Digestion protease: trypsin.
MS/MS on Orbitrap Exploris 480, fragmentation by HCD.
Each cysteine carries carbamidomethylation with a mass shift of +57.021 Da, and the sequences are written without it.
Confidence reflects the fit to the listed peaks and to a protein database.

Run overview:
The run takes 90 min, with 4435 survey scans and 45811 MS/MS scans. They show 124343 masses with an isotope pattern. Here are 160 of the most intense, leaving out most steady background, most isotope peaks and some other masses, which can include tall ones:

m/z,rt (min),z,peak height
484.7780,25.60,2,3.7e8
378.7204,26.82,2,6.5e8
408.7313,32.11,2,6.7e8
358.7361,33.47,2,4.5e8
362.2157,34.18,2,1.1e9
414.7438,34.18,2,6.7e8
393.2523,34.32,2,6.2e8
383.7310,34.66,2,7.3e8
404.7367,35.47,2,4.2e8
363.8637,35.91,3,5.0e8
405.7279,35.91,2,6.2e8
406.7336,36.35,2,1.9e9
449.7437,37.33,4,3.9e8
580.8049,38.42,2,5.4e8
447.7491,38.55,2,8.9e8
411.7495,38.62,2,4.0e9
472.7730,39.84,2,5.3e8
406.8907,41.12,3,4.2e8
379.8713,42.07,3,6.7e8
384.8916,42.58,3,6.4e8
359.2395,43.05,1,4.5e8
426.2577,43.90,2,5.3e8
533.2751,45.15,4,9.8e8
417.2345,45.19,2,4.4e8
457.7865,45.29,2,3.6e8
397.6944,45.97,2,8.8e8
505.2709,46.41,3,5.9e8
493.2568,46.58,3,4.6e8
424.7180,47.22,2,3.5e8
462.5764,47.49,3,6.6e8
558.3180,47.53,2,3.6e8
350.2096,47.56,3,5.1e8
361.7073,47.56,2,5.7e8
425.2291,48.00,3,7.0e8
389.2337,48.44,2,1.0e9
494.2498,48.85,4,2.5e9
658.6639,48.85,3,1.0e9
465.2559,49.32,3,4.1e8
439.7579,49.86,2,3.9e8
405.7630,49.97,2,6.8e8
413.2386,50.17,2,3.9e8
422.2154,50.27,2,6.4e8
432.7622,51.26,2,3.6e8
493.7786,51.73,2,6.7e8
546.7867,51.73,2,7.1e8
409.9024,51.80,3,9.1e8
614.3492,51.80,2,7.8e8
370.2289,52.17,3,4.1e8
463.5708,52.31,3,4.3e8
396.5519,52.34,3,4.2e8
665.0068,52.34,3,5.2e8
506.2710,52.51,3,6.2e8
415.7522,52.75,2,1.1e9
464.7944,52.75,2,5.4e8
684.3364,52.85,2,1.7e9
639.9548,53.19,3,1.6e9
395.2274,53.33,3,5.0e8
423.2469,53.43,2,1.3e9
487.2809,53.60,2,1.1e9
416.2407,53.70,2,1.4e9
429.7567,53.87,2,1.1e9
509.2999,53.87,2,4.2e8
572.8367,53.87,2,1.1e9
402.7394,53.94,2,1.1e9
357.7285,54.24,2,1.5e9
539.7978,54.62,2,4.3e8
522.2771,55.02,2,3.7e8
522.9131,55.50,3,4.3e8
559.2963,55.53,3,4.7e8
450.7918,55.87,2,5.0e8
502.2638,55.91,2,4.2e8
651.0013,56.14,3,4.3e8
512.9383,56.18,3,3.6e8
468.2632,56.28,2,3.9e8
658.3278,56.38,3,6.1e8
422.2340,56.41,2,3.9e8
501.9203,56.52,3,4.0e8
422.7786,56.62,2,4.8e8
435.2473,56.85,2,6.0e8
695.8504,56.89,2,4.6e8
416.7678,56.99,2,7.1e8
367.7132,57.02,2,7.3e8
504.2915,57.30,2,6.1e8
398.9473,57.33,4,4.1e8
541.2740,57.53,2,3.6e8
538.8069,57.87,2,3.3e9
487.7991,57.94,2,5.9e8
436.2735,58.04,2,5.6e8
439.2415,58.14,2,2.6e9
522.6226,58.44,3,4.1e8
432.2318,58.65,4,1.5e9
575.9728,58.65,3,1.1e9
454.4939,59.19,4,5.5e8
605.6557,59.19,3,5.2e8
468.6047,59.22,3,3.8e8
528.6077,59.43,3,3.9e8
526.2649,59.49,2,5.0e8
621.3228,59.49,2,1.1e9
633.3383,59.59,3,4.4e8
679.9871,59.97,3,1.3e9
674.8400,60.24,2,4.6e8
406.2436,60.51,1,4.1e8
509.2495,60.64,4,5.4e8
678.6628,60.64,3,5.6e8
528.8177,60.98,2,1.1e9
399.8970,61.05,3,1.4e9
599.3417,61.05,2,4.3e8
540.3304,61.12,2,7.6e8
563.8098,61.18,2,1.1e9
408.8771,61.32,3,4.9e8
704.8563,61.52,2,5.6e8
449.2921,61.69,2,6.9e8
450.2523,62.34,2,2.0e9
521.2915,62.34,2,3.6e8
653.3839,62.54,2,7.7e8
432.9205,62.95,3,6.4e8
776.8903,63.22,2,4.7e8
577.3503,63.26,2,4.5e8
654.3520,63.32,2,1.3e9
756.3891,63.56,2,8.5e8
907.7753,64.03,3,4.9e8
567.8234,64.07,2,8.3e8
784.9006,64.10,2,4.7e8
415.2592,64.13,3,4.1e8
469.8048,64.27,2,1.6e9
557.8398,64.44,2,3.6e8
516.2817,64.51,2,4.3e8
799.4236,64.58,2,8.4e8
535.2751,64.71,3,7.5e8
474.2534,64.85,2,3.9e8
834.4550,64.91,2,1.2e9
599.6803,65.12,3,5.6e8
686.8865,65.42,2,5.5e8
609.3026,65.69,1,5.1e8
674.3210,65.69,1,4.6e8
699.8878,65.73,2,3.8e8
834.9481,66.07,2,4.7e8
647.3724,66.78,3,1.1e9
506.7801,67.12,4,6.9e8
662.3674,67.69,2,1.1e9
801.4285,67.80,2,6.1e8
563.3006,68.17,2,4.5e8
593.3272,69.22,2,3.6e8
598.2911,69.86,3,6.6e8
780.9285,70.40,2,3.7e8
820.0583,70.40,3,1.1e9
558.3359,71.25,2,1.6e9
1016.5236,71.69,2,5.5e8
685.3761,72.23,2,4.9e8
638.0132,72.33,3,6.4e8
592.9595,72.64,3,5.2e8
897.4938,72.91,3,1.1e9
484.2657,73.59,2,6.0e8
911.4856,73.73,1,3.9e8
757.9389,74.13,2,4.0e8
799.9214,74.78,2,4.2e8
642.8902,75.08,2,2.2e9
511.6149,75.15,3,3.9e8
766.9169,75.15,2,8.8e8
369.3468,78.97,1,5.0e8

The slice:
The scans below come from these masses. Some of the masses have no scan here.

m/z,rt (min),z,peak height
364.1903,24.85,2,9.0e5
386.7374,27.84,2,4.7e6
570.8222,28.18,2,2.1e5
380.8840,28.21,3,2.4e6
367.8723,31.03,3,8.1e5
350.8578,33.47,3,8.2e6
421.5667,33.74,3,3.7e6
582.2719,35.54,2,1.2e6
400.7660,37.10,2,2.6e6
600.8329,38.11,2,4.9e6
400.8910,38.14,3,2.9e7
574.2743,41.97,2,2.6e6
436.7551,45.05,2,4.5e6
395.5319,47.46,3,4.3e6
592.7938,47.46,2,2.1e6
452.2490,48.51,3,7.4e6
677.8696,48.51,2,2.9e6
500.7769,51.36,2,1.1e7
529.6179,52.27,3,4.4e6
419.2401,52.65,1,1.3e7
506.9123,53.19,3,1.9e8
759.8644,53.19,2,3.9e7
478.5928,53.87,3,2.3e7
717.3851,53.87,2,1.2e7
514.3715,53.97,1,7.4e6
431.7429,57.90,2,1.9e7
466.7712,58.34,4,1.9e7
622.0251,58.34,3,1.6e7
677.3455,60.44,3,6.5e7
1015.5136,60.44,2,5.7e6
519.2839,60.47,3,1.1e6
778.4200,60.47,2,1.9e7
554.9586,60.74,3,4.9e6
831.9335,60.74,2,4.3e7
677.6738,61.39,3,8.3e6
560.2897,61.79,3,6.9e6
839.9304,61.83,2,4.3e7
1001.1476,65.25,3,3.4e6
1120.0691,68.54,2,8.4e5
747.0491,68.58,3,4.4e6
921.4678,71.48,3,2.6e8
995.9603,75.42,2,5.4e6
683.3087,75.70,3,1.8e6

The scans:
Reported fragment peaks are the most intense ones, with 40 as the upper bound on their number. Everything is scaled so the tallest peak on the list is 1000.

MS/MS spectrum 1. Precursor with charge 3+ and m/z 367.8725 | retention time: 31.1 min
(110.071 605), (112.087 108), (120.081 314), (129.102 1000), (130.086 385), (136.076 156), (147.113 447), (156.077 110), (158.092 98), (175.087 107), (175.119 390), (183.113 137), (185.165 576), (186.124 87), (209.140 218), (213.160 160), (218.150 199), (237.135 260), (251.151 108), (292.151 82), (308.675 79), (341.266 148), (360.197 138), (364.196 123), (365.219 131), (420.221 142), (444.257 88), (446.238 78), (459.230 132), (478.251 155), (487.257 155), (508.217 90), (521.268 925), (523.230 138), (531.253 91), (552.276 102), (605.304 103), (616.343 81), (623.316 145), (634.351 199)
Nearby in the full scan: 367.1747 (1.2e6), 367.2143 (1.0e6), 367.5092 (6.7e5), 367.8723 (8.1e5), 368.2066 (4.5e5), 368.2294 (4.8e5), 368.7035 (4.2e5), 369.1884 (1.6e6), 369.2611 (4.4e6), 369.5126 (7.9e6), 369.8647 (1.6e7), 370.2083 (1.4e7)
Candidates, best first:
  RAVEDRLDK - 55%
Assigned peaks:
* 112.087 = R-NH3 immonium
* 129.102 = y1-H2O
* 130.086 = y1-NH3
* 147.113 = y1
* 364.196 = b6 2+
* 478.251 = b8 2+

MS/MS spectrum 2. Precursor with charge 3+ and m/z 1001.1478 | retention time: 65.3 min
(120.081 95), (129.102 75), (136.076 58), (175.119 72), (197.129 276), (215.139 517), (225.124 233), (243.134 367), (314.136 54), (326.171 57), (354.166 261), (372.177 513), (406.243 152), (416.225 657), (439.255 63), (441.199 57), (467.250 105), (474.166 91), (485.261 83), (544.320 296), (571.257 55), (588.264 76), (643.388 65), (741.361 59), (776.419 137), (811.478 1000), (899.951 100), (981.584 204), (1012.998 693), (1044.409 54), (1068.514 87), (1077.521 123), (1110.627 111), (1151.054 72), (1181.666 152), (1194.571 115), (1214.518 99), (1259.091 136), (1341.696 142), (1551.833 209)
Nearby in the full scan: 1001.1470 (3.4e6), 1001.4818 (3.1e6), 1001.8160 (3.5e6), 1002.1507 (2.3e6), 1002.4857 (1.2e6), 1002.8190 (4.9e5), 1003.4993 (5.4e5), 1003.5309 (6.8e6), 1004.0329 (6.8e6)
Candidates, best first:
  EIEIESFEPESCPLCAEGIPAVKPGSR - 99%
Assigned peaks:
* 120.081 = F immonium
* 175.119 = y1
* 215.139 = a2
* 225.124 = b2-H2O
* 243.134 = b2
* 314.136 = int(PES)
* 354.166 = b3-H2O
* 372.177 = b3
* 406.243 = y8 2+
* 416.225 = y4
* 467.250 = b4-H2O
* 474.166 = int(PESC)
* 485.261 = b4
* 544.320 = y5
* 571.257 = int(PLCAE)
* 643.388 = y6
* 776.419 = y15 2+
* 811.478 = y8
* 899.951 = y17 2+
* 981.584 = y10
* 1012.998 = y19 2+
* 1068.514 = y20-H2O 2+
* 1077.521 = y20 2+
* 1110.627 = y11
* 1151.054 = y21 2+
* 1181.666 = y12
* 1194.571 = y22 2+
* 1259.091 = y23 2+
* 1341.696 = y13
* 1551.833 = y15

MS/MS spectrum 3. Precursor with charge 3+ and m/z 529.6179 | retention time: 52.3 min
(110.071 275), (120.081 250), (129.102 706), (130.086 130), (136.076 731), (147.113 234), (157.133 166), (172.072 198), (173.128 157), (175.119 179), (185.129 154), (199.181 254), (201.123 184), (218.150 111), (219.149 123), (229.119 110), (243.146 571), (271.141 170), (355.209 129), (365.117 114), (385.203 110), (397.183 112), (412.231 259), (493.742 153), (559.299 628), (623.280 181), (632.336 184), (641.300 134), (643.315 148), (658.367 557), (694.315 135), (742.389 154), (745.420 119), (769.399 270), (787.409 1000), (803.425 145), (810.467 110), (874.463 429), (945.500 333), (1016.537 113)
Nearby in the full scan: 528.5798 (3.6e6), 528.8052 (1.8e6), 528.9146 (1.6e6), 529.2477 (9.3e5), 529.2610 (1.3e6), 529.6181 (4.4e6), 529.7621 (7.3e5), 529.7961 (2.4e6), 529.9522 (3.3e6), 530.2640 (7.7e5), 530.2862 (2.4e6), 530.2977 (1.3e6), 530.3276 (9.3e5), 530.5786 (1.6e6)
Candidates, best first:
  LLTDQAAEIAEERK - 90%
Assigned peaks:
* 129.102 = y1-H2O
* 130.086 = y1-NH3
* 147.113 = y1
* 199.181 = a2
* 632.336 = y5
* 745.420 = y6
* 874.463 = y7
* 945.500 = y8
* 1016.537 = y9

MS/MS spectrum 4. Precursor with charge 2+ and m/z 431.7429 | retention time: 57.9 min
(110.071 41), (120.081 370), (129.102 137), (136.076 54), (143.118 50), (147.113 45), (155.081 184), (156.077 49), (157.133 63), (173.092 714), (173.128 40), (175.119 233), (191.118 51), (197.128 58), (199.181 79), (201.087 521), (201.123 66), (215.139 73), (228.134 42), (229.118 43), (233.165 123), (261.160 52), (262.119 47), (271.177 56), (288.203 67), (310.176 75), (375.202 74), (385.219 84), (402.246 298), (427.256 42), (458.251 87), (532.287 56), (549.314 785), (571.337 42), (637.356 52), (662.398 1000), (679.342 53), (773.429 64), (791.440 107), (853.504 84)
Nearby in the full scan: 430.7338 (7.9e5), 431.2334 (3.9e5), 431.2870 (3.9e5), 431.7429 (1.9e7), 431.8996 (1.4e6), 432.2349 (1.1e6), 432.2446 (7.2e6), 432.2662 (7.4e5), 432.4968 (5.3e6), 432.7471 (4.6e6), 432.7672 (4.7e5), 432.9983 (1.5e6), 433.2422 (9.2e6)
Candidates, best first:
  AELFNLR - 98%
Assigned peaks:
* 120.081 = F immonium
* 173.092 = a2
* 175.119 = y1
* 201.087 = b2
* 228.134 = int(NL)
* 233.165 = int(LF-CO)
* 261.160 = int(LF)
* 262.119 = int(FN)
* 271.177 = y2-NH3
* 288.203 = y2
* 375.202 = int(LFN)
* 385.219 = y3-NH3
* 402.246 = y3
* 532.287 = y4-NH3
* 549.314 = y4
* 662.398 = y5
* 773.429 = y6-H2O
* 791.440 = y6

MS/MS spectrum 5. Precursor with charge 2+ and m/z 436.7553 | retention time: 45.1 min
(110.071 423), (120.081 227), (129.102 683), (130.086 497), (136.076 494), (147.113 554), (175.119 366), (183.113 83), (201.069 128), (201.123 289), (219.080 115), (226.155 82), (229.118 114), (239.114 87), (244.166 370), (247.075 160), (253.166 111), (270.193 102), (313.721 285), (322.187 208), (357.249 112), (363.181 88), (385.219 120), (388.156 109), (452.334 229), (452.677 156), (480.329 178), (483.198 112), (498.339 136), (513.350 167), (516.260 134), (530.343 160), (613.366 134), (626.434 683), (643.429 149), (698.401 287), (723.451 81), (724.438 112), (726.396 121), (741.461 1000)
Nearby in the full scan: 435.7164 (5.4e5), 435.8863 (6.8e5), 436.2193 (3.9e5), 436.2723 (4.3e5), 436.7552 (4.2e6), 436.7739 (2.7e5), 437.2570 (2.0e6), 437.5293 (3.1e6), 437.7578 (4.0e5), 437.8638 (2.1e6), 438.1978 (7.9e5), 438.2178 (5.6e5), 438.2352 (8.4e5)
Candidates, best first:
  MDIRPIK - 98%
Assigned peaks:
* 129.102 = y1-H2O
* 130.086 = y1-NH3
* 147.113 = y1
* 201.123 = int(DI-CO)
* 219.080 = a2
* 229.118 = int(DI)
* 247.075 = b2
* 270.193 = int(IR)
* 313.721 = y5 2+
* 357.249 = y3
* 385.219 = int(DIR)
* 480.329 = int(IRPI)
* 513.350 = y4
* 516.260 = b4
* 626.434 = y5
* 698.401 = a6
* 723.451 = y6-H2O
* 724.438 = y6-NH3
* 726.396 = b6
* 741.461 = y6

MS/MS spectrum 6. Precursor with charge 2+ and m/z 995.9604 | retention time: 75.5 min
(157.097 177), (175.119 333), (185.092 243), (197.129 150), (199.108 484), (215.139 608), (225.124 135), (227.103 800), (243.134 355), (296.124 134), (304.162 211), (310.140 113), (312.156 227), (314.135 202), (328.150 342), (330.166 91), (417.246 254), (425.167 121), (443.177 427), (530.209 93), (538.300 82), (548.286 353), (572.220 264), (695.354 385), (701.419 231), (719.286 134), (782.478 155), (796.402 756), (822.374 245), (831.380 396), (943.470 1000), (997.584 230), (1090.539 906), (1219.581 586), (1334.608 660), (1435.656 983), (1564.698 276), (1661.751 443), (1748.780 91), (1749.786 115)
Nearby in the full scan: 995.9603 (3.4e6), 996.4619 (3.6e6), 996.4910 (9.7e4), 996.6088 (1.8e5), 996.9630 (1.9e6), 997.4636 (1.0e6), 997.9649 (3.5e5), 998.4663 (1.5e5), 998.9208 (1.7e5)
Candidates, best first:
  ELSPETDEFFTFMVE(me)R - 65%
Assigned peaks:
* 157.097 = int(SP-CO)
* 175.119 = y1
* 185.092 = int(SP)
* 199.108 = int(PE-CO)
* 215.139 = a2
* 225.124 = b2-H2O
* 227.103 = int(PE)
* 243.134 = b2
* 296.124 = int(SPE-H2O)
* 310.140 = int(PET-H2O)
* 312.156 = b3-H2O
* 314.135 = int(SPE)
* 328.150 = int(PET)
* 330.166 = b3
* 417.246 = y3
* 443.177 = int(PETD)
* 548.286 = y4
* 572.220 = int(PETDE)
* 695.354 = y5
* 719.286 = int(PETDEF)
* 796.402 = y6
* 822.374 = y13-H2O 2+
* 831.380 = y13 2+
* 943.470 = y7
* 1090.539 = y8
* 1219.581 = y9
* 1334.608 = y10
* 1435.656 = y11
* 1564.698 = y12
* 1661.751 = y13
* 1748.780 = y14
* 1749.786 = y14 13C

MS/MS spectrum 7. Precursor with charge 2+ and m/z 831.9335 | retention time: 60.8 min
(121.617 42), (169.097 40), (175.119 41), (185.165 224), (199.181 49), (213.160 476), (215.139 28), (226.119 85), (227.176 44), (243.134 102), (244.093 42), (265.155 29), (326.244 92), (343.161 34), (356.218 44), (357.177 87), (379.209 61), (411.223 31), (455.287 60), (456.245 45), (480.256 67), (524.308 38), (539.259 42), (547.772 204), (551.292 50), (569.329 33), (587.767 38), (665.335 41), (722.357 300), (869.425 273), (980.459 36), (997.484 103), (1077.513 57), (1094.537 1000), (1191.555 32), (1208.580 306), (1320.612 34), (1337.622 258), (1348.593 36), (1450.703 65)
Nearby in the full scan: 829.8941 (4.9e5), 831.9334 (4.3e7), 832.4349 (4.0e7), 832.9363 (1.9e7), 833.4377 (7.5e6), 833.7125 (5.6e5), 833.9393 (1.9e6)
Candidates, best first:
  VLIENPQFGNATGFR - 99%
Assigned peaks:
* 175.119 = y1
* 185.165 = a2
* 199.181 = int(LI-CO)
* 213.160 = b2
* 215.139 = int(IE-CO)
* 226.119 = int(PQ)
* 227.176 = int(LI)
* 243.134 = int(IE)
* 244.093 = int(EN)
* 326.244 = b3
* 356.218 = int(LIE)
* 357.177 = int(IEN)
* 379.209 = y3
* 455.287 = b4
* 480.256 = y4
* 539.259 = y10-NH3 2+
* 547.772 = y10 2+
* 551.292 = y5
* 569.329 = b5
* 665.335 = y6
* 722.357 = y7
* 869.425 = y8
* 980.459 = y9-NH3
* 997.484 = y9
* 1077.513 = y10-NH3
* 1094.537 = y10
* 1191.555 = y11-NH3
* 1208.580 = y11
* 1337.622 = y12
* 1450.703 = y13

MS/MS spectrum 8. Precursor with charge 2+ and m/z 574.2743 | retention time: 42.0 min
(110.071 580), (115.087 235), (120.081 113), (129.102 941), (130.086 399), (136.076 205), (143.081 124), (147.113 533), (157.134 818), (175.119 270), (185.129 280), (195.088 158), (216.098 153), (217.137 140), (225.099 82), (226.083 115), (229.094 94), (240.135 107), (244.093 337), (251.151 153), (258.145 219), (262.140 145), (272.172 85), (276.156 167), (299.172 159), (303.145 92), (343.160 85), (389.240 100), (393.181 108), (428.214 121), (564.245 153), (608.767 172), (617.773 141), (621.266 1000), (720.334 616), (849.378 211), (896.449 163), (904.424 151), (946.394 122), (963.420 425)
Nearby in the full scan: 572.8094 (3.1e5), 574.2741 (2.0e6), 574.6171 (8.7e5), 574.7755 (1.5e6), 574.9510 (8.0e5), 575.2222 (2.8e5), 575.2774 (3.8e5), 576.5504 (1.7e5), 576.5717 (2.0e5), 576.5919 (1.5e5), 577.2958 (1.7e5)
Candidates, best first:
  ALNEVGGNMDK - 99%
Assigned peaks:
* 129.102 = y1-H2O
* 130.086 = y1-NH3
* 147.113 = y1
* 157.134 = a2
* 185.129 = b2
* 216.098 = int(NE-CO)
* 226.083 = int(NE-H2O)
* 229.094 = int(GGN)
* 244.093 = int(NE)
* 262.140 = y2
* 299.172 = b3
* 343.160 = int(NEV)
* 393.181 = y3
* 428.214 = b4
* 564.245 = y5
* 621.266 = y6
* 720.334 = y7
* 849.378 = y8
* 946.394 = y9-NH3
* 963.420 = y9

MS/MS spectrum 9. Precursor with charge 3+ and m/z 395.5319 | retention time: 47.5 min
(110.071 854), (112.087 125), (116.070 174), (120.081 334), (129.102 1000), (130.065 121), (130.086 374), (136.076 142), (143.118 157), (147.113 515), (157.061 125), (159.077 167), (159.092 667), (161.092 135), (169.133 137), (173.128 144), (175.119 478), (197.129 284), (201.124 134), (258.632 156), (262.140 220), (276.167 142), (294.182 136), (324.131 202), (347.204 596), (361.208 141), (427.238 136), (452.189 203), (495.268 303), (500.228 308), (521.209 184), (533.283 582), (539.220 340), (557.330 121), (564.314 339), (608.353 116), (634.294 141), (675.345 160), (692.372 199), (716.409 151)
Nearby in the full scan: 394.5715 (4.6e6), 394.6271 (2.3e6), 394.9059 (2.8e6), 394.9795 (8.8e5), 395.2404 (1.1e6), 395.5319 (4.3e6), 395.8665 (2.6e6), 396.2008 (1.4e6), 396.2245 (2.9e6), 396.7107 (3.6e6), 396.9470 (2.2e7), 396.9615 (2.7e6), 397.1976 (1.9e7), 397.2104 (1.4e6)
Candidates, best first:
  DAHQSLWATR - 99%
Assigned peaks:
* 110.071 = H immonium
* 112.087 = R-NH3 immonium
* 159.077 = a2
* 159.092 = W immonium
* 173.128 = int(SL-CO)
* 175.119 = y1
* 201.124 = int(SL)
* 258.632 = y4-NH3 2+
* 276.167 = y2
* 324.131 = b3
* 347.204 = y3
* 452.189 = b4
* 521.209 = b5-H2O
* 533.283 = y4
* 539.220 = b5
* 634.294 = b6-H2O

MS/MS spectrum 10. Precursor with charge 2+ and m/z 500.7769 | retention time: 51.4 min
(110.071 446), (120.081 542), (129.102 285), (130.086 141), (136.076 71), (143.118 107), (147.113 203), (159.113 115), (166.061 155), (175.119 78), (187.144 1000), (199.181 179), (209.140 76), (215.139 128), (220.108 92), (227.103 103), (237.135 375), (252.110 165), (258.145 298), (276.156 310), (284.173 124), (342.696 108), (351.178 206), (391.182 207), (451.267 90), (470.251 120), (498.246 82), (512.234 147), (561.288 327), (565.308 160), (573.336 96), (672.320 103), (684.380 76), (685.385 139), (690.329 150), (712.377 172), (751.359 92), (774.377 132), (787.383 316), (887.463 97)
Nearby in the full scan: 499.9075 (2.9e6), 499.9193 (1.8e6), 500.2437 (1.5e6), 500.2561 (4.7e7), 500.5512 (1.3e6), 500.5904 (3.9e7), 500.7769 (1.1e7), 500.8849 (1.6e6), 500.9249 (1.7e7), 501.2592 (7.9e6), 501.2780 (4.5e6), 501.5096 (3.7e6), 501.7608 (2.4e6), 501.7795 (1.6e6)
Candidates, best first:
  ILEDFVHK - 95%
Assigned peaks:
* 110.071 = H immonium
* 120.081 = F immonium
* 129.102 = y1-H2O
* 130.086 = y1-NH3
* 147.113 = y1
* 199.181 = a2
* 284.173 = y2
* 774.377 = y6
* 887.463 = y7

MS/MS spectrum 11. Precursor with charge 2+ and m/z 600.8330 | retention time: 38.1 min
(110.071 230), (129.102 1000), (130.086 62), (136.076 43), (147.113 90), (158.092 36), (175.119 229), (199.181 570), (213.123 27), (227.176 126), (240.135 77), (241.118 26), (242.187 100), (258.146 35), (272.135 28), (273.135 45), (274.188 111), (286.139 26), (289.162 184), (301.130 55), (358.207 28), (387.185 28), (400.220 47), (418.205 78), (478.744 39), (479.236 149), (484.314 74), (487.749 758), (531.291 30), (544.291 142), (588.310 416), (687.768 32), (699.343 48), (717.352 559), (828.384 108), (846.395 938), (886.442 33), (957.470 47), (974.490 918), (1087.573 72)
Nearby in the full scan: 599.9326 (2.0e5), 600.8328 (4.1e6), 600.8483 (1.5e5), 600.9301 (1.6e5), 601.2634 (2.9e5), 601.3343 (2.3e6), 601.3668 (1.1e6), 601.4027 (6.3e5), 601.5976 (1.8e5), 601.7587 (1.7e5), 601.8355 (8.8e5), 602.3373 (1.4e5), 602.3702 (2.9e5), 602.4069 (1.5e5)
Candidates, best first:
  IIKEEGIENR - 99%
Assigned peaks:
* 158.092 = y1-NH3
* 175.119 = y1
* 199.181 = a2
* 227.176 = b2
* 240.135 = int(KE-H2O)
* 242.187 = int(IK)
* 258.146 = int(KE)
* 272.135 = y2-NH3
* 289.162 = y2
* 387.185 = int(KEE)
* 418.205 = y3
* 478.744 = y8-H2O 2+
* 479.236 = y8-NH3 2+
* 484.314 = b4
* 487.749 = y8 2+
* 531.291 = y4
* 544.291 = y9 2+
* 588.310 = y5
* 699.343 = y6-H2O
* 717.352 = y6
* 828.384 = y7-H2O
* 846.395 = y7
* 957.470 = y8-NH3
* 974.490 = y8
* 1087.573 = y9

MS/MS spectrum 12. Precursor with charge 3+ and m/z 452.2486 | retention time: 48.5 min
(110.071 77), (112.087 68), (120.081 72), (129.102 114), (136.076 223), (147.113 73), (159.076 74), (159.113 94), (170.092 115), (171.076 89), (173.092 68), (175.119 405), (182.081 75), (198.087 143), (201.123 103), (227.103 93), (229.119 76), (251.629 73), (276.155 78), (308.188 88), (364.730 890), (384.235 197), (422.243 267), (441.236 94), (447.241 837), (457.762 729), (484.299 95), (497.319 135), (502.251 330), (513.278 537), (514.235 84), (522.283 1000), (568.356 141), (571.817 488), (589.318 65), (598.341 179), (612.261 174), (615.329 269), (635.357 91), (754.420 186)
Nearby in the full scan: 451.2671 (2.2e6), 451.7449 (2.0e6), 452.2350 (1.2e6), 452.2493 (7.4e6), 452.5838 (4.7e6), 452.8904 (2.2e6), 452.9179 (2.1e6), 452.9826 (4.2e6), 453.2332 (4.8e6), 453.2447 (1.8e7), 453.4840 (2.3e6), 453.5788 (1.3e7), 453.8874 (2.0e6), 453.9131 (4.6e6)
Candidates, best first:
  RNLLAEGVPEEK - 90%
Assigned peaks:
* 112.087 = R-NH3 immonium
* 129.102 = y1-H2O
* 147.113 = y1
* 251.629 = y4 2+
* 276.155 = y2
* 384.235 = b3
* 497.319 = b4
* 502.251 = y4
* 568.356 = b5
* 754.420 = b7

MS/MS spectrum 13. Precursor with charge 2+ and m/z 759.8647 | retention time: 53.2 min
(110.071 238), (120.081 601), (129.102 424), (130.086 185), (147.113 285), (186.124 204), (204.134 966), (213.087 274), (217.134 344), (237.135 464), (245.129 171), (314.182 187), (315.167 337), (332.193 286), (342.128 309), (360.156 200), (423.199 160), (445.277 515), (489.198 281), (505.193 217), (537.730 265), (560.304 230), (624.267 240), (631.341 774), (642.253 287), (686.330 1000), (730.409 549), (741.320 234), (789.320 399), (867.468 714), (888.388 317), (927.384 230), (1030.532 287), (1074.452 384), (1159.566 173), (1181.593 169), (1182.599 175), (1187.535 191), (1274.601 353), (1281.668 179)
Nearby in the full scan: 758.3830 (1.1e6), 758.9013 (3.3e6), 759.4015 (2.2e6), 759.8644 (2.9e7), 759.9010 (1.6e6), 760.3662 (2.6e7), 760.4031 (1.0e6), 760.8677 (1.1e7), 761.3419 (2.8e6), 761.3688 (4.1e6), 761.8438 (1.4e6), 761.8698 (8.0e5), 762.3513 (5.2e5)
Candidates, best first:
  FPDEYHVADLQGK - 99%
Assigned peaks:
* 110.071 = H immonium
* 120.081 = F immonium
* 129.102 = y1-H2O
* 130.086 = y1-NH3
* 147.113 = y1
* 186.124 = y2-H2O
* 204.134 = y2
* 213.087 = int(PD)
* 217.134 = a2
* 237.135 = int(HV)
* 245.129 = b2
* 314.182 = y3-H2O
* 315.167 = y3-NH3
* 332.193 = y3
* 342.128 = int(PDE)
* 360.156 = b3
* 423.199 = int(HVAD)
* 445.277 = y4
* 489.198 = b4
* 505.193 = int(PDEY)
* 537.730 = b9 2+
* 560.304 = y5
* 631.341 = y6
* 642.253 = int(PDEYH)
* 686.330 = y12 2+
* 730.409 = y7
* 741.320 = int(PDEYHV)
* 789.320 = b6
* 867.468 = y8
* 888.388 = b7
* 1030.532 = y9
* 1074.452 = b9
* 1159.566 = y10
* 1187.535 = b10
* 1274.601 = y11

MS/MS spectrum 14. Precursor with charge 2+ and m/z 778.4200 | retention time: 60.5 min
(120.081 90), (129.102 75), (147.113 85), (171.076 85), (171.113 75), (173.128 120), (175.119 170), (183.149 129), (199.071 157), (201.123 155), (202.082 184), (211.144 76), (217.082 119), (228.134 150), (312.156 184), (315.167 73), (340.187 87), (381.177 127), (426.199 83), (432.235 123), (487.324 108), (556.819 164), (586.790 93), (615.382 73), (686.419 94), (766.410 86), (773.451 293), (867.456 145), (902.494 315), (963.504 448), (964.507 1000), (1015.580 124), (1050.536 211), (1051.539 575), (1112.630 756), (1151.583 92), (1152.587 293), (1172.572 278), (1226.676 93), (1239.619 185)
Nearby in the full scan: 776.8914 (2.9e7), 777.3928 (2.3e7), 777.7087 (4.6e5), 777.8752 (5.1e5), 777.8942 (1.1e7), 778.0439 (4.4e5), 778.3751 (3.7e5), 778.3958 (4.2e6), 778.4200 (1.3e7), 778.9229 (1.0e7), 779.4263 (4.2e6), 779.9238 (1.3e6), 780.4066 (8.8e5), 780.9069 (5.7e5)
Candidates, best first:
  ESLNPLESAQLQVK - 99%
Assigned peaks:
* 129.102 = y1-H2O
* 147.113 = y1
* 199.071 = b2-H2O
* 217.082 = b2
* 312.156 = b3-H2O
* 315.167 = int(SLN)
* 340.187 = int(PLE)
* 426.199 = b4-H2O
* 487.324 = y4
* 556.819 = y10 2+
* 615.382 = y5
* 686.419 = y6
* 773.451 = y7
* 902.494 = y8
* 1015.580 = y9
* 1112.630 = y10
* 1226.676 = y11

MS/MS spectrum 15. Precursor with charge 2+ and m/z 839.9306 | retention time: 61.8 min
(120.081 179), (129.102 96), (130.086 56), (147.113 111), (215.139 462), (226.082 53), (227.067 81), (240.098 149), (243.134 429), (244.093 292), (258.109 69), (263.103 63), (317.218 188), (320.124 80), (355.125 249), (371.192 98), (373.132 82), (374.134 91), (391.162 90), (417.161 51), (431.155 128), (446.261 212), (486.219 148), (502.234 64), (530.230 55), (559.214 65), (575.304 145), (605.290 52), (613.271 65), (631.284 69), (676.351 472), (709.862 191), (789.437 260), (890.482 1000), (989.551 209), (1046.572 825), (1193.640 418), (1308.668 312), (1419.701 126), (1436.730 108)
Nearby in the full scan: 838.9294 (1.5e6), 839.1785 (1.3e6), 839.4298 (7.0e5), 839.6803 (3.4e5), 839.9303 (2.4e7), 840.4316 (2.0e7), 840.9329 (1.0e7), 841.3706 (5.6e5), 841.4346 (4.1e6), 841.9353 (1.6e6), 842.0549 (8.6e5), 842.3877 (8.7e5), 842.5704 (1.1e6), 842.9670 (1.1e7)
Candidates, best first:
  IEQDFGVTITEEGIK - 99%
Assigned peaks:
* 120.081 = F immonium
* 129.102 = y1-H2O
* 130.086 = y1-NH3
* 147.113 = y1
* 215.139 = a2
* 240.098 = int(EQ-H2O)
* 243.134 = b2
* 244.093 = int(QD)
* 258.109 = int(EQ)
* 263.103 = int(DF)
* 317.218 = y3
* 320.124 = int(DFG)
* 355.125 = int(EQD-H2O)
* 371.192 = b3
* 373.132 = int(EQD)
* 391.162 = int(QDF)
* 417.161 = int(TEEG)
* 446.261 = y4
* 486.219 = b4
* 575.304 = y5
* 676.351 = y6
* 709.862 = y13-H2O 2+
* 789.437 = y7
* 890.482 = y8
* 989.551 = y9
* 1046.572 = y10
* 1193.640 = y11
* 1308.668 = y12
* 1419.701 = y13-NH3
* 1436.730 = y13

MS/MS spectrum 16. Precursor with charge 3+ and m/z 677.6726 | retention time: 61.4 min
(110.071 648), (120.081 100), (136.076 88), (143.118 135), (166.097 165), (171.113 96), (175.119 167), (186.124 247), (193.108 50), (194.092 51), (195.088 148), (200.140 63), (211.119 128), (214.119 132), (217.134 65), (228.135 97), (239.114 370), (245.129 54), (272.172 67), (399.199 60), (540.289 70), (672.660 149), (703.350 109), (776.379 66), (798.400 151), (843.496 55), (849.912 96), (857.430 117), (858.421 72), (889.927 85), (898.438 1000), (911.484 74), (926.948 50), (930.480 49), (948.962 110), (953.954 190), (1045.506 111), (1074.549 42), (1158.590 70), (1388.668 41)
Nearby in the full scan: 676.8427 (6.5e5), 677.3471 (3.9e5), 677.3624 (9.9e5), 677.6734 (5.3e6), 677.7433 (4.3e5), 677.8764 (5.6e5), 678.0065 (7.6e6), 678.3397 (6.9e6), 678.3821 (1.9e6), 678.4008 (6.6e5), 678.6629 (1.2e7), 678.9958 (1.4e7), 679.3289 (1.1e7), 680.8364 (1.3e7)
Candidates, best first:
  NVIN(deam)LSSNNYLGFANHPR - 35%
  NVINLSSNN(deam)YLGFANHPR - 25%
  NVINLSSN(deam)NYLGFANHPR - 25%
Assigned peaks, taking the likeliest candidate:
* 110.071 = H immonium
* 120.081 = F immonium
* 136.076 = Y immonium
* 175.119 = y1
* 186.124 = a2
* 214.119 = b2
* 272.172 = y2
* 798.400 = y7
* 911.484 = y8
* 1074.549 = y9

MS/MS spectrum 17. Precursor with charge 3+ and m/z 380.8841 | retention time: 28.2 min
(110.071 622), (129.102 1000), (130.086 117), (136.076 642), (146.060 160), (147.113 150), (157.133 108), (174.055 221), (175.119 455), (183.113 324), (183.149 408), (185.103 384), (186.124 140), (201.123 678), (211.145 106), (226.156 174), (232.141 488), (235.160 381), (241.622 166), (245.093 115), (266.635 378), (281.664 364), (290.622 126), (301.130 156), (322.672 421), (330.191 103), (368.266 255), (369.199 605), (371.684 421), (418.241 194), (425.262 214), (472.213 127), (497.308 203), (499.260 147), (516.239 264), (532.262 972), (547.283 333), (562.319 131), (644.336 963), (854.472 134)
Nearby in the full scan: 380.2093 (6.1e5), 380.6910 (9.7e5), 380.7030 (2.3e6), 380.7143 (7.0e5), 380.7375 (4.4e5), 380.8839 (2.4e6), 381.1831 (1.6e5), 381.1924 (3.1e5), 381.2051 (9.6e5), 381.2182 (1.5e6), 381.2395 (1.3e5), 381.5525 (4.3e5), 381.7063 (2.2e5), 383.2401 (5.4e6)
Candidates, best first:
  TGKPIPEDRK - 99%
Assigned peaks:
* 129.102 = y1-H2O
* 130.086 = y1-NH3
* 147.113 = y1
* 322.672 = y5 2+
* 418.241 = y3
* 497.308 = b5
* 547.283 = y4
* 644.336 = y5
* 854.472 = y7

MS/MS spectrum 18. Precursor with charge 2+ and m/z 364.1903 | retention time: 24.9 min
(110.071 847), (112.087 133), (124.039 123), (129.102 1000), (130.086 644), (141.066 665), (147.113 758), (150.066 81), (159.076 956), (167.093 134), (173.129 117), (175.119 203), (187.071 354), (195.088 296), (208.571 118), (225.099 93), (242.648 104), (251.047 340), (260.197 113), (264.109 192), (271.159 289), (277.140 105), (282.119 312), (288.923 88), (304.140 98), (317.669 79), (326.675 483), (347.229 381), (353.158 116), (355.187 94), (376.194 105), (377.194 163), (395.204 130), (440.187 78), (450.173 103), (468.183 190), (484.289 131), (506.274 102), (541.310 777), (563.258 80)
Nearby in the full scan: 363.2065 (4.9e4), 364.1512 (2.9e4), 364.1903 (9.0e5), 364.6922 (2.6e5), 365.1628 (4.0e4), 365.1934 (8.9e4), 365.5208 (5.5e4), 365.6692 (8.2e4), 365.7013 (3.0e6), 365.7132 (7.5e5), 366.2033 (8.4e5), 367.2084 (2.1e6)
Candidates, best first:
  GEGHSIK - 98%
Assigned peaks:
* 110.071 = H immonium
* 129.102 = y1-H2O
* 130.086 = y1-NH3
* 147.113 = y1
* 159.076 = a2
* 167.093 = int(GH-CO)
* 187.071 = b2
* 195.088 = int(GH)
* 225.099 = int(HS)
* 242.648 = y4 2+
* 260.197 = y2
* 264.109 = int(GHS-H2O)
* 271.159 = y5 2+
* 282.119 = int(GHS)
* 326.675 = y6-H2O 2+
* 347.229 = y3
* 355.187 = prec-H2O 2+
* 395.204 = int(GHSI)
* 440.187 = a5
* 450.173 = b5-H2O
* 468.183 = b5
* 484.289 = y4
* 541.310 = y5
* 563.258 = b6-H2O

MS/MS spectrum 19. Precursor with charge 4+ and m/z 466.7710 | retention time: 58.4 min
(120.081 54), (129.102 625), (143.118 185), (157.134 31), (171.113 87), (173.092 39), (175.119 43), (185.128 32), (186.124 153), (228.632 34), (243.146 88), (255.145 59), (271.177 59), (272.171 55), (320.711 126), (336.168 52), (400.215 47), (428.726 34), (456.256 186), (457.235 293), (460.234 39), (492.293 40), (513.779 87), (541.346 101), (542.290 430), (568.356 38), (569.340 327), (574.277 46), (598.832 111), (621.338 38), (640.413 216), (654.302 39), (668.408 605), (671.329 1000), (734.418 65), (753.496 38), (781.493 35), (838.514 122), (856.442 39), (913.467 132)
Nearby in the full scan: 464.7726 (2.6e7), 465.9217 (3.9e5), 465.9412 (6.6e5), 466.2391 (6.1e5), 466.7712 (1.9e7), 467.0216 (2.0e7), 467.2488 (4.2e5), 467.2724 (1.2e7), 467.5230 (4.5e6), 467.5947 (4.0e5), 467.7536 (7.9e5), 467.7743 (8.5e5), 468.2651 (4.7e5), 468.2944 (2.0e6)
Candidates, best first:
  ALRDIVIGLGGKPNGMPR - 99%
Assigned peaks:
* 143.118 = int(IG-CO)
* 157.134 = a2
* 171.113 = int(IG)
* 175.119 = y1
* 185.128 = b2
* 186.124 = int(GK)
* 228.632 = b4 2+
* 243.146 = int(GGK)
* 255.145 = y2-NH3
* 272.171 = y2
* 336.168 = y6 2+
* 400.215 = y7 2+
* 428.726 = y8 2+
* 456.256 = b4
* 457.235 = y9 2+
* 460.234 = y4
* 513.779 = y10 2+
* 541.346 = a5
* 542.290 = y11 2+
* 569.340 = b5
* 574.277 = y5
* 598.832 = y12 2+
* 640.413 = a6
* 654.302 = y6-NH3
* 668.408 = b6
* 671.329 = y6
* 753.496 = a7
* 781.493 = b7
* 838.514 = b8
* 856.442 = y8
* 913.467 = y9

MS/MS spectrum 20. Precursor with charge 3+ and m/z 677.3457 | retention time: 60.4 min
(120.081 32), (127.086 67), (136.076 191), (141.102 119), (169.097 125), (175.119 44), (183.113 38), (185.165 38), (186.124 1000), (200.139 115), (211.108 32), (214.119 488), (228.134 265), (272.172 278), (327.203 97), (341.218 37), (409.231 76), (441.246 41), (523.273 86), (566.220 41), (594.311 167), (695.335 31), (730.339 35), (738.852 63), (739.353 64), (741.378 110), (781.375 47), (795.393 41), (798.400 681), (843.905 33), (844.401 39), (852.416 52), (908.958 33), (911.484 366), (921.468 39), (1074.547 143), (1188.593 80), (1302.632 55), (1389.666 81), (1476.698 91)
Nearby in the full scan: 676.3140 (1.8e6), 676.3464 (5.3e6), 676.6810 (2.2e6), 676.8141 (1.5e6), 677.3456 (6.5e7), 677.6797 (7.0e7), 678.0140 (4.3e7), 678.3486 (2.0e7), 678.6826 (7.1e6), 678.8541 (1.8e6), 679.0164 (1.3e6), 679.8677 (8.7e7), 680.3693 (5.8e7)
Candidates, best first:
  NVINLSSNNYLGFANHPR - 99%
Assigned peaks:
* 120.081 = F immonium
* 136.076 = Y immonium
* 175.119 = y1
* 186.124 = a2
* 200.139 = int(IN-CO)
* 214.119 = b2
* 228.134 = int(IN)
* 272.172 = y2
* 327.203 = b3
* 341.218 = int(INL)
* 409.231 = y3
* 441.246 = b4
* 523.273 = y4
* 594.311 = y5
* 695.335 = y12 2+
* 730.339 = y13-NH3 2+
* 738.852 = y13 2+
* 739.353 = y13 2+ 13C
* 741.378 = y6
* 781.375 = y7-NH3
* 795.393 = y14 2+
* 798.400 = y7
* 843.905 = y15-NH3 2+
* 844.401 = y15-NH3 2+ 13C
* 852.416 = y15 2+
* 908.958 = y16 2+
* 911.484 = y8
* 1074.547 = y9
* 1188.593 = y10
* 1302.632 = y11
* 1389.666 = y12
* 1476.698 = y13

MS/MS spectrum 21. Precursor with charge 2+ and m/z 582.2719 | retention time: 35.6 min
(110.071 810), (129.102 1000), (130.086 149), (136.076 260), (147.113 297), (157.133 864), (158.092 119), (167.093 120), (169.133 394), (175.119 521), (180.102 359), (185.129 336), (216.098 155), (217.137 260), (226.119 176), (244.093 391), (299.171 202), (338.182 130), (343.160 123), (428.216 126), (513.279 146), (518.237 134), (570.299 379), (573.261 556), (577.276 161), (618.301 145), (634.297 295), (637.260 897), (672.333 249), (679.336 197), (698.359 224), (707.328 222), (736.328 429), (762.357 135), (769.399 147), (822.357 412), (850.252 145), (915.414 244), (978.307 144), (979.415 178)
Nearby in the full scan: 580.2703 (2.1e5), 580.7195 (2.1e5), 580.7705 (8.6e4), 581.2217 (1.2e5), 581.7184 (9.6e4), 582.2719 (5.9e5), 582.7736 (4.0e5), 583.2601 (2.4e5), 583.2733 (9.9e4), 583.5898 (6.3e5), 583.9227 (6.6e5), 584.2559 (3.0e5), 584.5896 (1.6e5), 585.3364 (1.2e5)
Relative to scan 8, this peptide measures about 16.00 Da heavier. Recurring here: that scan's b2, b3, b4 and y1. Moved by the same mass: scan 8's y6 to 637.260, y7 to 736.328, y9 to 979.415.
Candidates, best first:
  ALNEVGGNM(ox)DK - 99%
Assigned peaks:
* 129.102 = y1-H2O
* 130.086 = y1-NH3
* 147.113 = y1
* 157.133 = a2
* 185.129 = b2
* 299.171 = b3
* 343.160 = int(NEV)
* 428.216 = b4
* 573.261 = prec-H2O 2+
* 637.260 = y6
* 672.333 = y7-CH4SO
* 736.328 = y7
* 915.414 = y9-CH4SO
* 979.415 = y9

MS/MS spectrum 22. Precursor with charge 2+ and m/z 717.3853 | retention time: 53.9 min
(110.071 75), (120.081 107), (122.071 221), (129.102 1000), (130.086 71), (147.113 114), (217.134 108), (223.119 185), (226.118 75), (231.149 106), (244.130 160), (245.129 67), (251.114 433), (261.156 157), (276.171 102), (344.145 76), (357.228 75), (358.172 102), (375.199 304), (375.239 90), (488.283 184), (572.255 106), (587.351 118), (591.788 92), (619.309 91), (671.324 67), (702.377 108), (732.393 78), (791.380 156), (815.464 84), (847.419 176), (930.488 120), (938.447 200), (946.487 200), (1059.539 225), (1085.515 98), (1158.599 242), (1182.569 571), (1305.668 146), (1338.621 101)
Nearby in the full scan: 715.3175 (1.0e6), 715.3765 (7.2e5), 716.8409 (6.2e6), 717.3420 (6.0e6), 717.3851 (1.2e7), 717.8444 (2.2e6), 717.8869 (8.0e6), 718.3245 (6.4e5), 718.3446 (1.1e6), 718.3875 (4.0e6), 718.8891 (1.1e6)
Candidates, best first:
  KFVEDIDVINNK - 99%
Assigned peaks:
* 120.081 = F immonium
* 129.102 = y1-H2O
* 130.086 = y1-NH3
* 147.113 = y1
* 244.130 = y2-NH3
* 261.156 = y2
* 276.171 = b2
* 344.145 = int(VED)
* 357.228 = b3-H2O
* 358.172 = y3-NH3
* 375.199 = y3
* 375.239 = b3
* 488.283 = y4
* 587.351 = y5
* 619.309 = b5
* 702.377 = y6
* 732.393 = b6
* 815.464 = y7
* 847.419 = b7
* 930.488 = y8
* 946.487 = b8
* 1059.539 = y9
* 1158.599 = y10
* 1305.668 = y11

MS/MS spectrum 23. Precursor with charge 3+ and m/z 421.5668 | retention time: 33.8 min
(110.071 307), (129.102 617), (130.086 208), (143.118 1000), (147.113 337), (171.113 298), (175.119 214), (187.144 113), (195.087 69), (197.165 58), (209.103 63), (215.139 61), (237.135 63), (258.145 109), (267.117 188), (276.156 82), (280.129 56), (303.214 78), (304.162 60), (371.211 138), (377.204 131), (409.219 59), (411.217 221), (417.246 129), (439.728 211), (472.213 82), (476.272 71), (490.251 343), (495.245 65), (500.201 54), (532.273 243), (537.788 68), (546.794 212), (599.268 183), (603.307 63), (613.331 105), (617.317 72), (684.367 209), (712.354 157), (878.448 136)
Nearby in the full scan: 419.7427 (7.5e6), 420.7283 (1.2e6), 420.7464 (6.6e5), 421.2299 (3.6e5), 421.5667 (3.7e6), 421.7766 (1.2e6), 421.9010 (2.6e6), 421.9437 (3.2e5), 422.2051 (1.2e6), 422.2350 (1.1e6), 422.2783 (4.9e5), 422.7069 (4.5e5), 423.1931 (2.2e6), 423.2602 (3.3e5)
Candidates, best first: no peptide assigned

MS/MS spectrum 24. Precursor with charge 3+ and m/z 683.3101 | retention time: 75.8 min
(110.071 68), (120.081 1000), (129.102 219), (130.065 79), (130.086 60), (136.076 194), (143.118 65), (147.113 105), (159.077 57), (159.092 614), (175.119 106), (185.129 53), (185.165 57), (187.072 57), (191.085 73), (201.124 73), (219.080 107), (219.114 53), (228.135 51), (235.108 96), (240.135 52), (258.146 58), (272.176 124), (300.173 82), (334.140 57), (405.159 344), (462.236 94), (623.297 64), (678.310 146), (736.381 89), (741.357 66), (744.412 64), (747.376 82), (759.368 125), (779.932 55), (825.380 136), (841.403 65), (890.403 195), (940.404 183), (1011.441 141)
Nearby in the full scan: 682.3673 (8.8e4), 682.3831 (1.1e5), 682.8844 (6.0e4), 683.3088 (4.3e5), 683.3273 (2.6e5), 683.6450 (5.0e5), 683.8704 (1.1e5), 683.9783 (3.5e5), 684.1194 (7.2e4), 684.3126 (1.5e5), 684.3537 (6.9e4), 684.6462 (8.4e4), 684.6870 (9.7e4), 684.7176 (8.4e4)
Candidates, best first:
  KWDIESMFADFSEWEK - 99%
Assigned peaks:
* 120.081 = F immonium
* 129.102 = y1-H2O
* 130.086 = y1-NH3
* 147.113 = y1
* 159.077 = int(AD-CO)
* 159.092 = W immonium
* 187.072 = int(AD)
* 191.085 = int(SM-CO)
* 219.080 = int(SM)
* 219.114 = int(FA)
* 235.108 = int(FS)
* 258.146 = y2-H2O
* 334.140 = int(FAD)
* 462.236 = y3
* 678.310 = y5
* 741.357 = b6-H2O
* 759.368 = b6
* 825.380 = y6
* 890.403 = b7
* 940.404 = y7
* 1011.441 = y8

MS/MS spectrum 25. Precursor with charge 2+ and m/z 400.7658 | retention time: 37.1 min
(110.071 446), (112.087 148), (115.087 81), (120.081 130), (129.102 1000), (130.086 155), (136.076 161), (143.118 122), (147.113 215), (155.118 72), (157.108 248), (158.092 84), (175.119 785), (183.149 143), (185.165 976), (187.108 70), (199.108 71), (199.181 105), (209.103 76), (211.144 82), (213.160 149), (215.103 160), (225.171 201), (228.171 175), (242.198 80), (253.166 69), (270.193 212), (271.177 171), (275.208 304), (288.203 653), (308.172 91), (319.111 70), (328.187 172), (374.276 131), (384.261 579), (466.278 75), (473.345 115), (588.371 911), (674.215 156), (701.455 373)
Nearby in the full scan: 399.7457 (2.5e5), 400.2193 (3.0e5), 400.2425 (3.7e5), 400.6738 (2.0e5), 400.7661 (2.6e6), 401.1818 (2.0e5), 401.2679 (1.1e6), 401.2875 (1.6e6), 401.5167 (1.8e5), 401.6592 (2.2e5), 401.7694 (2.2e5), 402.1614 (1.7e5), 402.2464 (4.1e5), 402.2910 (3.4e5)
Candidates, best first:
  VIDVVKK - 99%
Assigned peaks:
* 129.102 = y1-H2O
* 130.086 = y1-NH3
* 147.113 = y1
* 185.165 = a2
* 213.160 = b2
* 275.208 = y2
* 328.187 = b3
* 374.276 = y3
* 473.345 = y4
* 588.371 = y5
* 701.455 = y6

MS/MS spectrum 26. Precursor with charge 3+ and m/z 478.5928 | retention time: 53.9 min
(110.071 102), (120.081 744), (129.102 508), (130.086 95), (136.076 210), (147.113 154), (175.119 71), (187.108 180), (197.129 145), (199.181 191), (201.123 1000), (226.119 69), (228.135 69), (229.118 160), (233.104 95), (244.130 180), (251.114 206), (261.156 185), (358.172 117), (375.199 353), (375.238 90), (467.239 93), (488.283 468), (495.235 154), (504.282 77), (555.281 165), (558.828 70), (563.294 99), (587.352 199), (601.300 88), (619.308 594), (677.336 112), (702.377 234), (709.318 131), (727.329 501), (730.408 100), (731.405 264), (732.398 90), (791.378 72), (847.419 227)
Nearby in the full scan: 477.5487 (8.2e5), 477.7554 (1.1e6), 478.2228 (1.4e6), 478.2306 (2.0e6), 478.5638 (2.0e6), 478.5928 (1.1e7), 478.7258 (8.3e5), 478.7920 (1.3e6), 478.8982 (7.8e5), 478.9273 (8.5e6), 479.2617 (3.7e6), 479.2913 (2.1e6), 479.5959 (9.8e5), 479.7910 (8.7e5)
Same neutral mass as scan 22, in a different charge state and at about the same time. Shared peaks include that scan's b6, b7, y1, y2, y3, y4, y5 and y6.
Candidates, best first:
  KFVEDIDVINNK - 99%
Assigned peaks:
* 120.081 = F immonium
* 129.102 = y1-H2O
* 130.086 = y1-NH3
* 147.113 = y1
* 201.123 = int(VE-CO)
* 228.135 = int(IN)
* 229.118 = int(VE)
* 244.130 = y2-NH3
* 261.156 = y2
* 358.172 = y3-NH3
* 375.199 = y3
* 375.238 = b3
* 488.283 = y4
* 504.282 = b4
* 587.352 = y5
* 601.300 = b5-H2O
* 619.308 = b5
* 702.377 = y6
* 732.398 = b6
* 847.419 = b7

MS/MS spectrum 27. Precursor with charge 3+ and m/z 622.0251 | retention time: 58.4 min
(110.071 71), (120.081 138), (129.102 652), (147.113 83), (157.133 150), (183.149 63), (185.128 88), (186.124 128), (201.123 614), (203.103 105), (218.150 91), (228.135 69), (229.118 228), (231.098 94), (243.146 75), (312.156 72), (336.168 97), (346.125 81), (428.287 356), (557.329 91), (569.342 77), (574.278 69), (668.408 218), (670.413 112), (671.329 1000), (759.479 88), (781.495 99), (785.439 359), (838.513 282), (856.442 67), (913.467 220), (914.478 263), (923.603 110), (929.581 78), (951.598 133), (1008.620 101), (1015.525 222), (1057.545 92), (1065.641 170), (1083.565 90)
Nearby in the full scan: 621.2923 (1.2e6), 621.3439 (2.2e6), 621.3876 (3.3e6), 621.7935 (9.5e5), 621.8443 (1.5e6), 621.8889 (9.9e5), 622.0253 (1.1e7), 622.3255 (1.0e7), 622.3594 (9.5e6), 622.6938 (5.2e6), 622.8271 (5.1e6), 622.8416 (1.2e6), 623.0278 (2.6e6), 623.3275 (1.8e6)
Same neutral mass as scan 19, in a different charge state and at about the same time. Shared peaks include that scan's b6, b7, b8, y5, y6, y6 2+, y8 and y9.
Candidates, best first:
  ALRDIVIGLGGKPNGMPR - 99%
Assigned peaks:
* 157.133 = a2
* 185.128 = b2
* 228.135 = int(GLG)
* 243.146 = int(GGK)
* 336.168 = y6 2+
* 569.342 = b5
* 574.278 = y5
* 668.408 = b6
* 671.329 = y6
* 781.495 = b7
* 838.513 = b8
* 856.442 = y8
* 913.467 = y9
* 923.603 = a9
* 951.598 = b9
* 1008.620 = b10
* 1065.641 = b11
* 1083.565 = y11
Probably mixed in: DLTEDIEPIAK, 2+, precursor 622.33. Ions: y1 147.113, y2 218.150, b2 229.118, y4 428.287, y5 557.329, y6 670.413, y7 785.439, y8 914.478, y9 1015.525

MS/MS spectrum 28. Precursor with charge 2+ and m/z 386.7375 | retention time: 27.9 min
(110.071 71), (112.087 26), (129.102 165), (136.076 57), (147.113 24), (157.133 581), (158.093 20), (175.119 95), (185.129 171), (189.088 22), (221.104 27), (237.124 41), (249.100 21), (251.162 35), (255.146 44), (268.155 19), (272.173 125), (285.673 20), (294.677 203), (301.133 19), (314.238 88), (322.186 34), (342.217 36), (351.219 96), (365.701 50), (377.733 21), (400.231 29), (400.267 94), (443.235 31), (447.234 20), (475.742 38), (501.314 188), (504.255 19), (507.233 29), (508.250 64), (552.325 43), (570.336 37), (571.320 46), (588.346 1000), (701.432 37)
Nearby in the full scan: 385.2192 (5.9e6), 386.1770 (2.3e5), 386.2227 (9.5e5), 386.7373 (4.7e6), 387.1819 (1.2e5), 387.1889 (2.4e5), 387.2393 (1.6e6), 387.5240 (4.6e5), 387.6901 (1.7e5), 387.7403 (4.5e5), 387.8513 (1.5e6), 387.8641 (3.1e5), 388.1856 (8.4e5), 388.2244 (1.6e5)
Candidates, best first:
  ALSTKPR - 95%
Assigned peaks:
* 112.087 = R-NH3 immonium
* 157.133 = a2
* 158.093 = y1-NH3
* 175.119 = y1
* 185.129 = b2
* 189.088 = int(ST)
* 251.162 = y4 2+
* 255.146 = y2-NH3
* 272.173 = y2
* 285.673 = y5-H2O 2+
* 294.677 = y5 2+
* 342.217 = y6-H2O 2+
* 351.219 = y6 2+
* 377.733 = prec-H2O 2+
* 400.267 = y3
* 501.314 = y4
* 570.336 = y5-H2O
* 571.320 = y5-NH3
* 588.346 = y5
* 701.432 = y6

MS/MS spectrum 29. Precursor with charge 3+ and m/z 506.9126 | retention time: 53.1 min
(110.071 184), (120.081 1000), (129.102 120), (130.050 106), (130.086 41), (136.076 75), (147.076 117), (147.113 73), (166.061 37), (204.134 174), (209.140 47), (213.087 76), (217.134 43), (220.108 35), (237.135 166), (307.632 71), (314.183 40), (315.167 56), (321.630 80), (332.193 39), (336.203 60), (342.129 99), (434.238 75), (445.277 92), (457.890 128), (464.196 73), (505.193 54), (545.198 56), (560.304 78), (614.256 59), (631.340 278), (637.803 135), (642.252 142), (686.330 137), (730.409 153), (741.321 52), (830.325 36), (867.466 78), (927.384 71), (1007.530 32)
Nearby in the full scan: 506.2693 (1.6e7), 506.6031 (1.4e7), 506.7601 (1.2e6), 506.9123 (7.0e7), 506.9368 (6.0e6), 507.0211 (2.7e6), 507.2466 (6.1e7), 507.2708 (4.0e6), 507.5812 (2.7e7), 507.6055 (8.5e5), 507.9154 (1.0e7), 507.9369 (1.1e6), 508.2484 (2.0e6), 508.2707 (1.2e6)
The same neutral mass as scan 13, at another charge and at about the same time. Shared peaks include scan 13's y2, y3, y4, y5, y6, y7, y8 and y12 2+.
Candidates, best first:
  FPDEYHVADLQGK - 99%
Assigned peaks:
* 110.071 = H immonium
* 120.081 = F immonium
* 129.102 = y1-H2O
* 130.086 = y1-NH3
* 136.076 = Y immonium
* 147.113 = y1
* 204.134 = y2
* 209.140 = int(HV-CO)
* 213.087 = int(PD)
* 217.134 = a2
* 237.135 = int(HV)
* 314.183 = y3-H2O
* 315.167 = y3-NH3
* 332.193 = y3
* 342.129 = int(PDE)
* 434.238 = y8 2+
* 445.277 = y4
* 457.890 = y12 3+
* 505.193 = int(PDEY)
* 545.198 = int(DEYH)
* 560.304 = y5
* 631.340 = y6
* 637.803 = y11 2+
* 642.252 = int(PDEYH)
* 686.330 = y12 2+
* 730.409 = y7
* 741.321 = int(PDEYHV)
* 867.466 = y8

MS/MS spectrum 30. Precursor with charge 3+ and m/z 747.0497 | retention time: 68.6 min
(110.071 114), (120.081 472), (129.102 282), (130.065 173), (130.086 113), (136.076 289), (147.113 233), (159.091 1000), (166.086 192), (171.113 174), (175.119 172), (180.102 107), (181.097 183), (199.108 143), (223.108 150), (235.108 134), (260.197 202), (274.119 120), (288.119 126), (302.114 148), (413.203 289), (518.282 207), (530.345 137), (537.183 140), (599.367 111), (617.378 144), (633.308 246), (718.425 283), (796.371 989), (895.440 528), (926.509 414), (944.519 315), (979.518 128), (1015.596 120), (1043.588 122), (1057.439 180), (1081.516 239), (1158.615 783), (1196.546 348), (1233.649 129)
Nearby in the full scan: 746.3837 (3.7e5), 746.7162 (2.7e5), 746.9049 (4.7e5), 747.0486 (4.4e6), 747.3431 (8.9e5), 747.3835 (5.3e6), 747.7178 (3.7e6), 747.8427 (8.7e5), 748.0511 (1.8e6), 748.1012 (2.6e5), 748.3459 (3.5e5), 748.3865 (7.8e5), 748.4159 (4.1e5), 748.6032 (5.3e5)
Candidates, best first:
  RIIFSEPTVDWVYDEELK - 99%
Assigned peaks:
* 120.081 = F immonium
* 129.102 = y1-H2O
* 130.086 = y1-NH3
* 136.076 = Y immonium
* 147.113 = y1
* 159.091 = W immonium
* 171.113 = int(PT-CO)
* 181.097 = int(PT-H2O)
* 199.108 = int(PT)
* 235.108 = int(FS)
* 260.197 = y2
* 274.119 = int(DW-CO)
* 302.114 = int(DW)
* 413.203 = int(PTVD)
* 518.282 = y4
* 530.345 = b4
* 537.183 = int(YDEE)
* 599.367 = b5-H2O
* 617.378 = b5
* 633.308 = y5
* 796.371 = y6
* 895.440 = y7
* 926.509 = b8-H2O
* 944.519 = b8
* 1015.596 = a9
* 1043.588 = b9
* 1081.516 = y8
* 1158.615 = b10
* 1196.546 = y9

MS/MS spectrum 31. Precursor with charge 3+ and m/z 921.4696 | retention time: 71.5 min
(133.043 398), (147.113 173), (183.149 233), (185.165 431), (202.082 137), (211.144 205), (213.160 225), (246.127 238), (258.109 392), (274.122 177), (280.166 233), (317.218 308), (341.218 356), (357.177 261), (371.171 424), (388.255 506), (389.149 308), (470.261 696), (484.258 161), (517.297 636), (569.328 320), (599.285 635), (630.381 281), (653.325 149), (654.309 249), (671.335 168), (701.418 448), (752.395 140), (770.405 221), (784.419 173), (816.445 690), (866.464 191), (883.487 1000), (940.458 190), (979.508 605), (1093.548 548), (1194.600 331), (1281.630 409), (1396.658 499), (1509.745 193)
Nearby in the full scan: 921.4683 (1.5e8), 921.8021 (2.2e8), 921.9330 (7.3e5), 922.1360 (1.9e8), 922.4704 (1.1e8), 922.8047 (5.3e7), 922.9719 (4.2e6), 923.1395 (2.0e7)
Candidates, best first:
  VIQEVSNLPLCLDSTNYDAIEAGLK - 99%
Assigned peaks:
* 133.043 = C(cam) immonium
* 147.113 = y1
* 183.149 = int(LP-CO)
* 185.165 = a2
* 202.082 = int(SN)
* 211.144 = int(LP)
* 213.160 = b2
* 246.127 = int(LC-CO)
* 258.109 = int(QE)
* 274.122 = int(LC)
* 317.218 = y3
* 341.218 = b3
* 357.177 = int(QEV)
* 371.171 = int(PLC)
* 388.255 = y4
* 389.149 = int(CLD)
* 470.261 = b4
* 484.258 = int(LPLC)
* 517.297 = y5
* 569.328 = b5
* 599.285 = int(PLCLD)
* 630.381 = y6
* 701.418 = y7
* 752.395 = b7-H2O
* 770.405 = b7
* 816.445 = y8
* 866.464 = b8-NH3
* 883.487 = b8
* 940.458 = y17 2+
* 979.508 = y9
* 1093.548 = y10
* 1194.600 = y11
* 1281.630 = y12
* 1396.658 = y13
* 1509.745 = y14

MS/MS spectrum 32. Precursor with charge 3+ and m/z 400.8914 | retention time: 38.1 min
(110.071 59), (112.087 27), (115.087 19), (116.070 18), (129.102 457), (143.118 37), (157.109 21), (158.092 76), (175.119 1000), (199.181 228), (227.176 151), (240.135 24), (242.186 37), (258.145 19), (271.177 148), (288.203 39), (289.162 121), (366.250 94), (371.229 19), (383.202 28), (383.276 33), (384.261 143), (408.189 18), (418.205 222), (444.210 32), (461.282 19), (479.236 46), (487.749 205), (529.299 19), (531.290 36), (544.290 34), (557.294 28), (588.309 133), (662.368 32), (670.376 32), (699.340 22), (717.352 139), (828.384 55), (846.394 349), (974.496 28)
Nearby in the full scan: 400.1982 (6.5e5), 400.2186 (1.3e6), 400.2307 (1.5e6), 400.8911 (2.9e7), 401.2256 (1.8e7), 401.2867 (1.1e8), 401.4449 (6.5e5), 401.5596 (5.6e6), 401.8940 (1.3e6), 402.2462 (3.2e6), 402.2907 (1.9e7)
Same neutral mass as scan 11, at another charge and at about the same time. Shared peaks include that scan's y3, y4, y5, y6, y7, y8, y8 2+ and y9 2+.
Candidates, best first:
  IIKEEGIENR - 99%
Assigned peaks:
* 112.087 = R-NH3 immonium
* 157.109 = y1-H2O
* 158.092 = y1-NH3
* 175.119 = y1
* 199.181 = a2
* 227.176 = b2
* 240.135 = int(KE-H2O)
* 242.186 = int(IK)
* 258.145 = int(KE)
* 289.162 = y2
* 371.229 = int(IKE)
* 418.205 = y3
* 444.210 = int(KEEG)
* 479.236 = y8-NH3 2+
* 487.749 = y8 2+
* 531.290 = y4
* 544.290 = y9 2+
* 588.309 = y5
* 670.376 = b6
* 699.340 = y6-H2O
* 717.352 = y6
* 828.384 = y7-H2O
* 846.394 = y7
* 974.496 = y8

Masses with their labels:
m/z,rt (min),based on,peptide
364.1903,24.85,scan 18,GEGHSIK
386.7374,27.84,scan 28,ALSTKPR
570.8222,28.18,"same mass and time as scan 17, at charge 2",TGKPIPEDRK
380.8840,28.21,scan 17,TGKPIPEDRK
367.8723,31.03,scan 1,RAVEDRLDK (uncertain)
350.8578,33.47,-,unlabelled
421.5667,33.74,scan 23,unlabelled
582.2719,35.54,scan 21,ALNEVGGNM(ox)DK
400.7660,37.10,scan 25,VIDVVKK
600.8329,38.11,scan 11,IIKEEGIENR
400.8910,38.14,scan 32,IIKEEGIENR
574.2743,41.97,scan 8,ALNEVGGNMDK
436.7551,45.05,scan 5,MDIRPIK
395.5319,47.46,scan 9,DAHQSLWATR
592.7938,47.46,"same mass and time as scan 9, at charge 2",DAHQSLWATR
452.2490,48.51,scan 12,RNLLAEGVPEEK
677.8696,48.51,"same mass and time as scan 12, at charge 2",RNLLAEGVPEEK
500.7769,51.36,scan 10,ILEDFVHK
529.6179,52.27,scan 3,LLTDQAAEIAEERK
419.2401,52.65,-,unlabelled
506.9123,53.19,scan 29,FPDEYHVADLQGK
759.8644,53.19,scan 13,FPDEYHVADLQGK
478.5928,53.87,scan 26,KFVEDIDVINNK
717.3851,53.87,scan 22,KFVEDIDVINNK
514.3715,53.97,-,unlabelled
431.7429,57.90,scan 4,AELFNLR
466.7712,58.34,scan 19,ALRDIVIGLGGKPNGMPR
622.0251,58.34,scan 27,ALRDIVIGLGGKPNGMPR
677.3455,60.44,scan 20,NVINLSSNNYLGFANHPR
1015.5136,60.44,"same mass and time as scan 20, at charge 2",NVINLSSNNYLGFANHPR
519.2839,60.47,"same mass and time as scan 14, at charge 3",ESLNPLESAQLQVK
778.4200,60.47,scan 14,ESLNPLESAQLQVK
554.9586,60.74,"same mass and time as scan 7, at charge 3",VLIENPQFGNATGFR
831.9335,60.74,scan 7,VLIENPQFGNATGFR
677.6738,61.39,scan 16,NVIN(deam)LSSNNYLGFANHPR (site uncertain)
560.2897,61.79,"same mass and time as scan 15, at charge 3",IEQDFGVTITEEGIK
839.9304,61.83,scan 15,IEQDFGVTITEEGIK
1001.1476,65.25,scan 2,EIEIESFEPESCPLCAEGIPAVKPGSR
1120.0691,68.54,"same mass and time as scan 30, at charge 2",RIIFSEPTVDWVYDEELK
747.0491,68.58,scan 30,RIIFSEPTVDWVYDEELK
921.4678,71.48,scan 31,VIQEVSNLPLCLDSTNYDAIEAGLK
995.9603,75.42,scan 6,ELSPETDEFFTFMVE(me)R (uncertain)
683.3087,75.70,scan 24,KWDIESMFADFSEWEK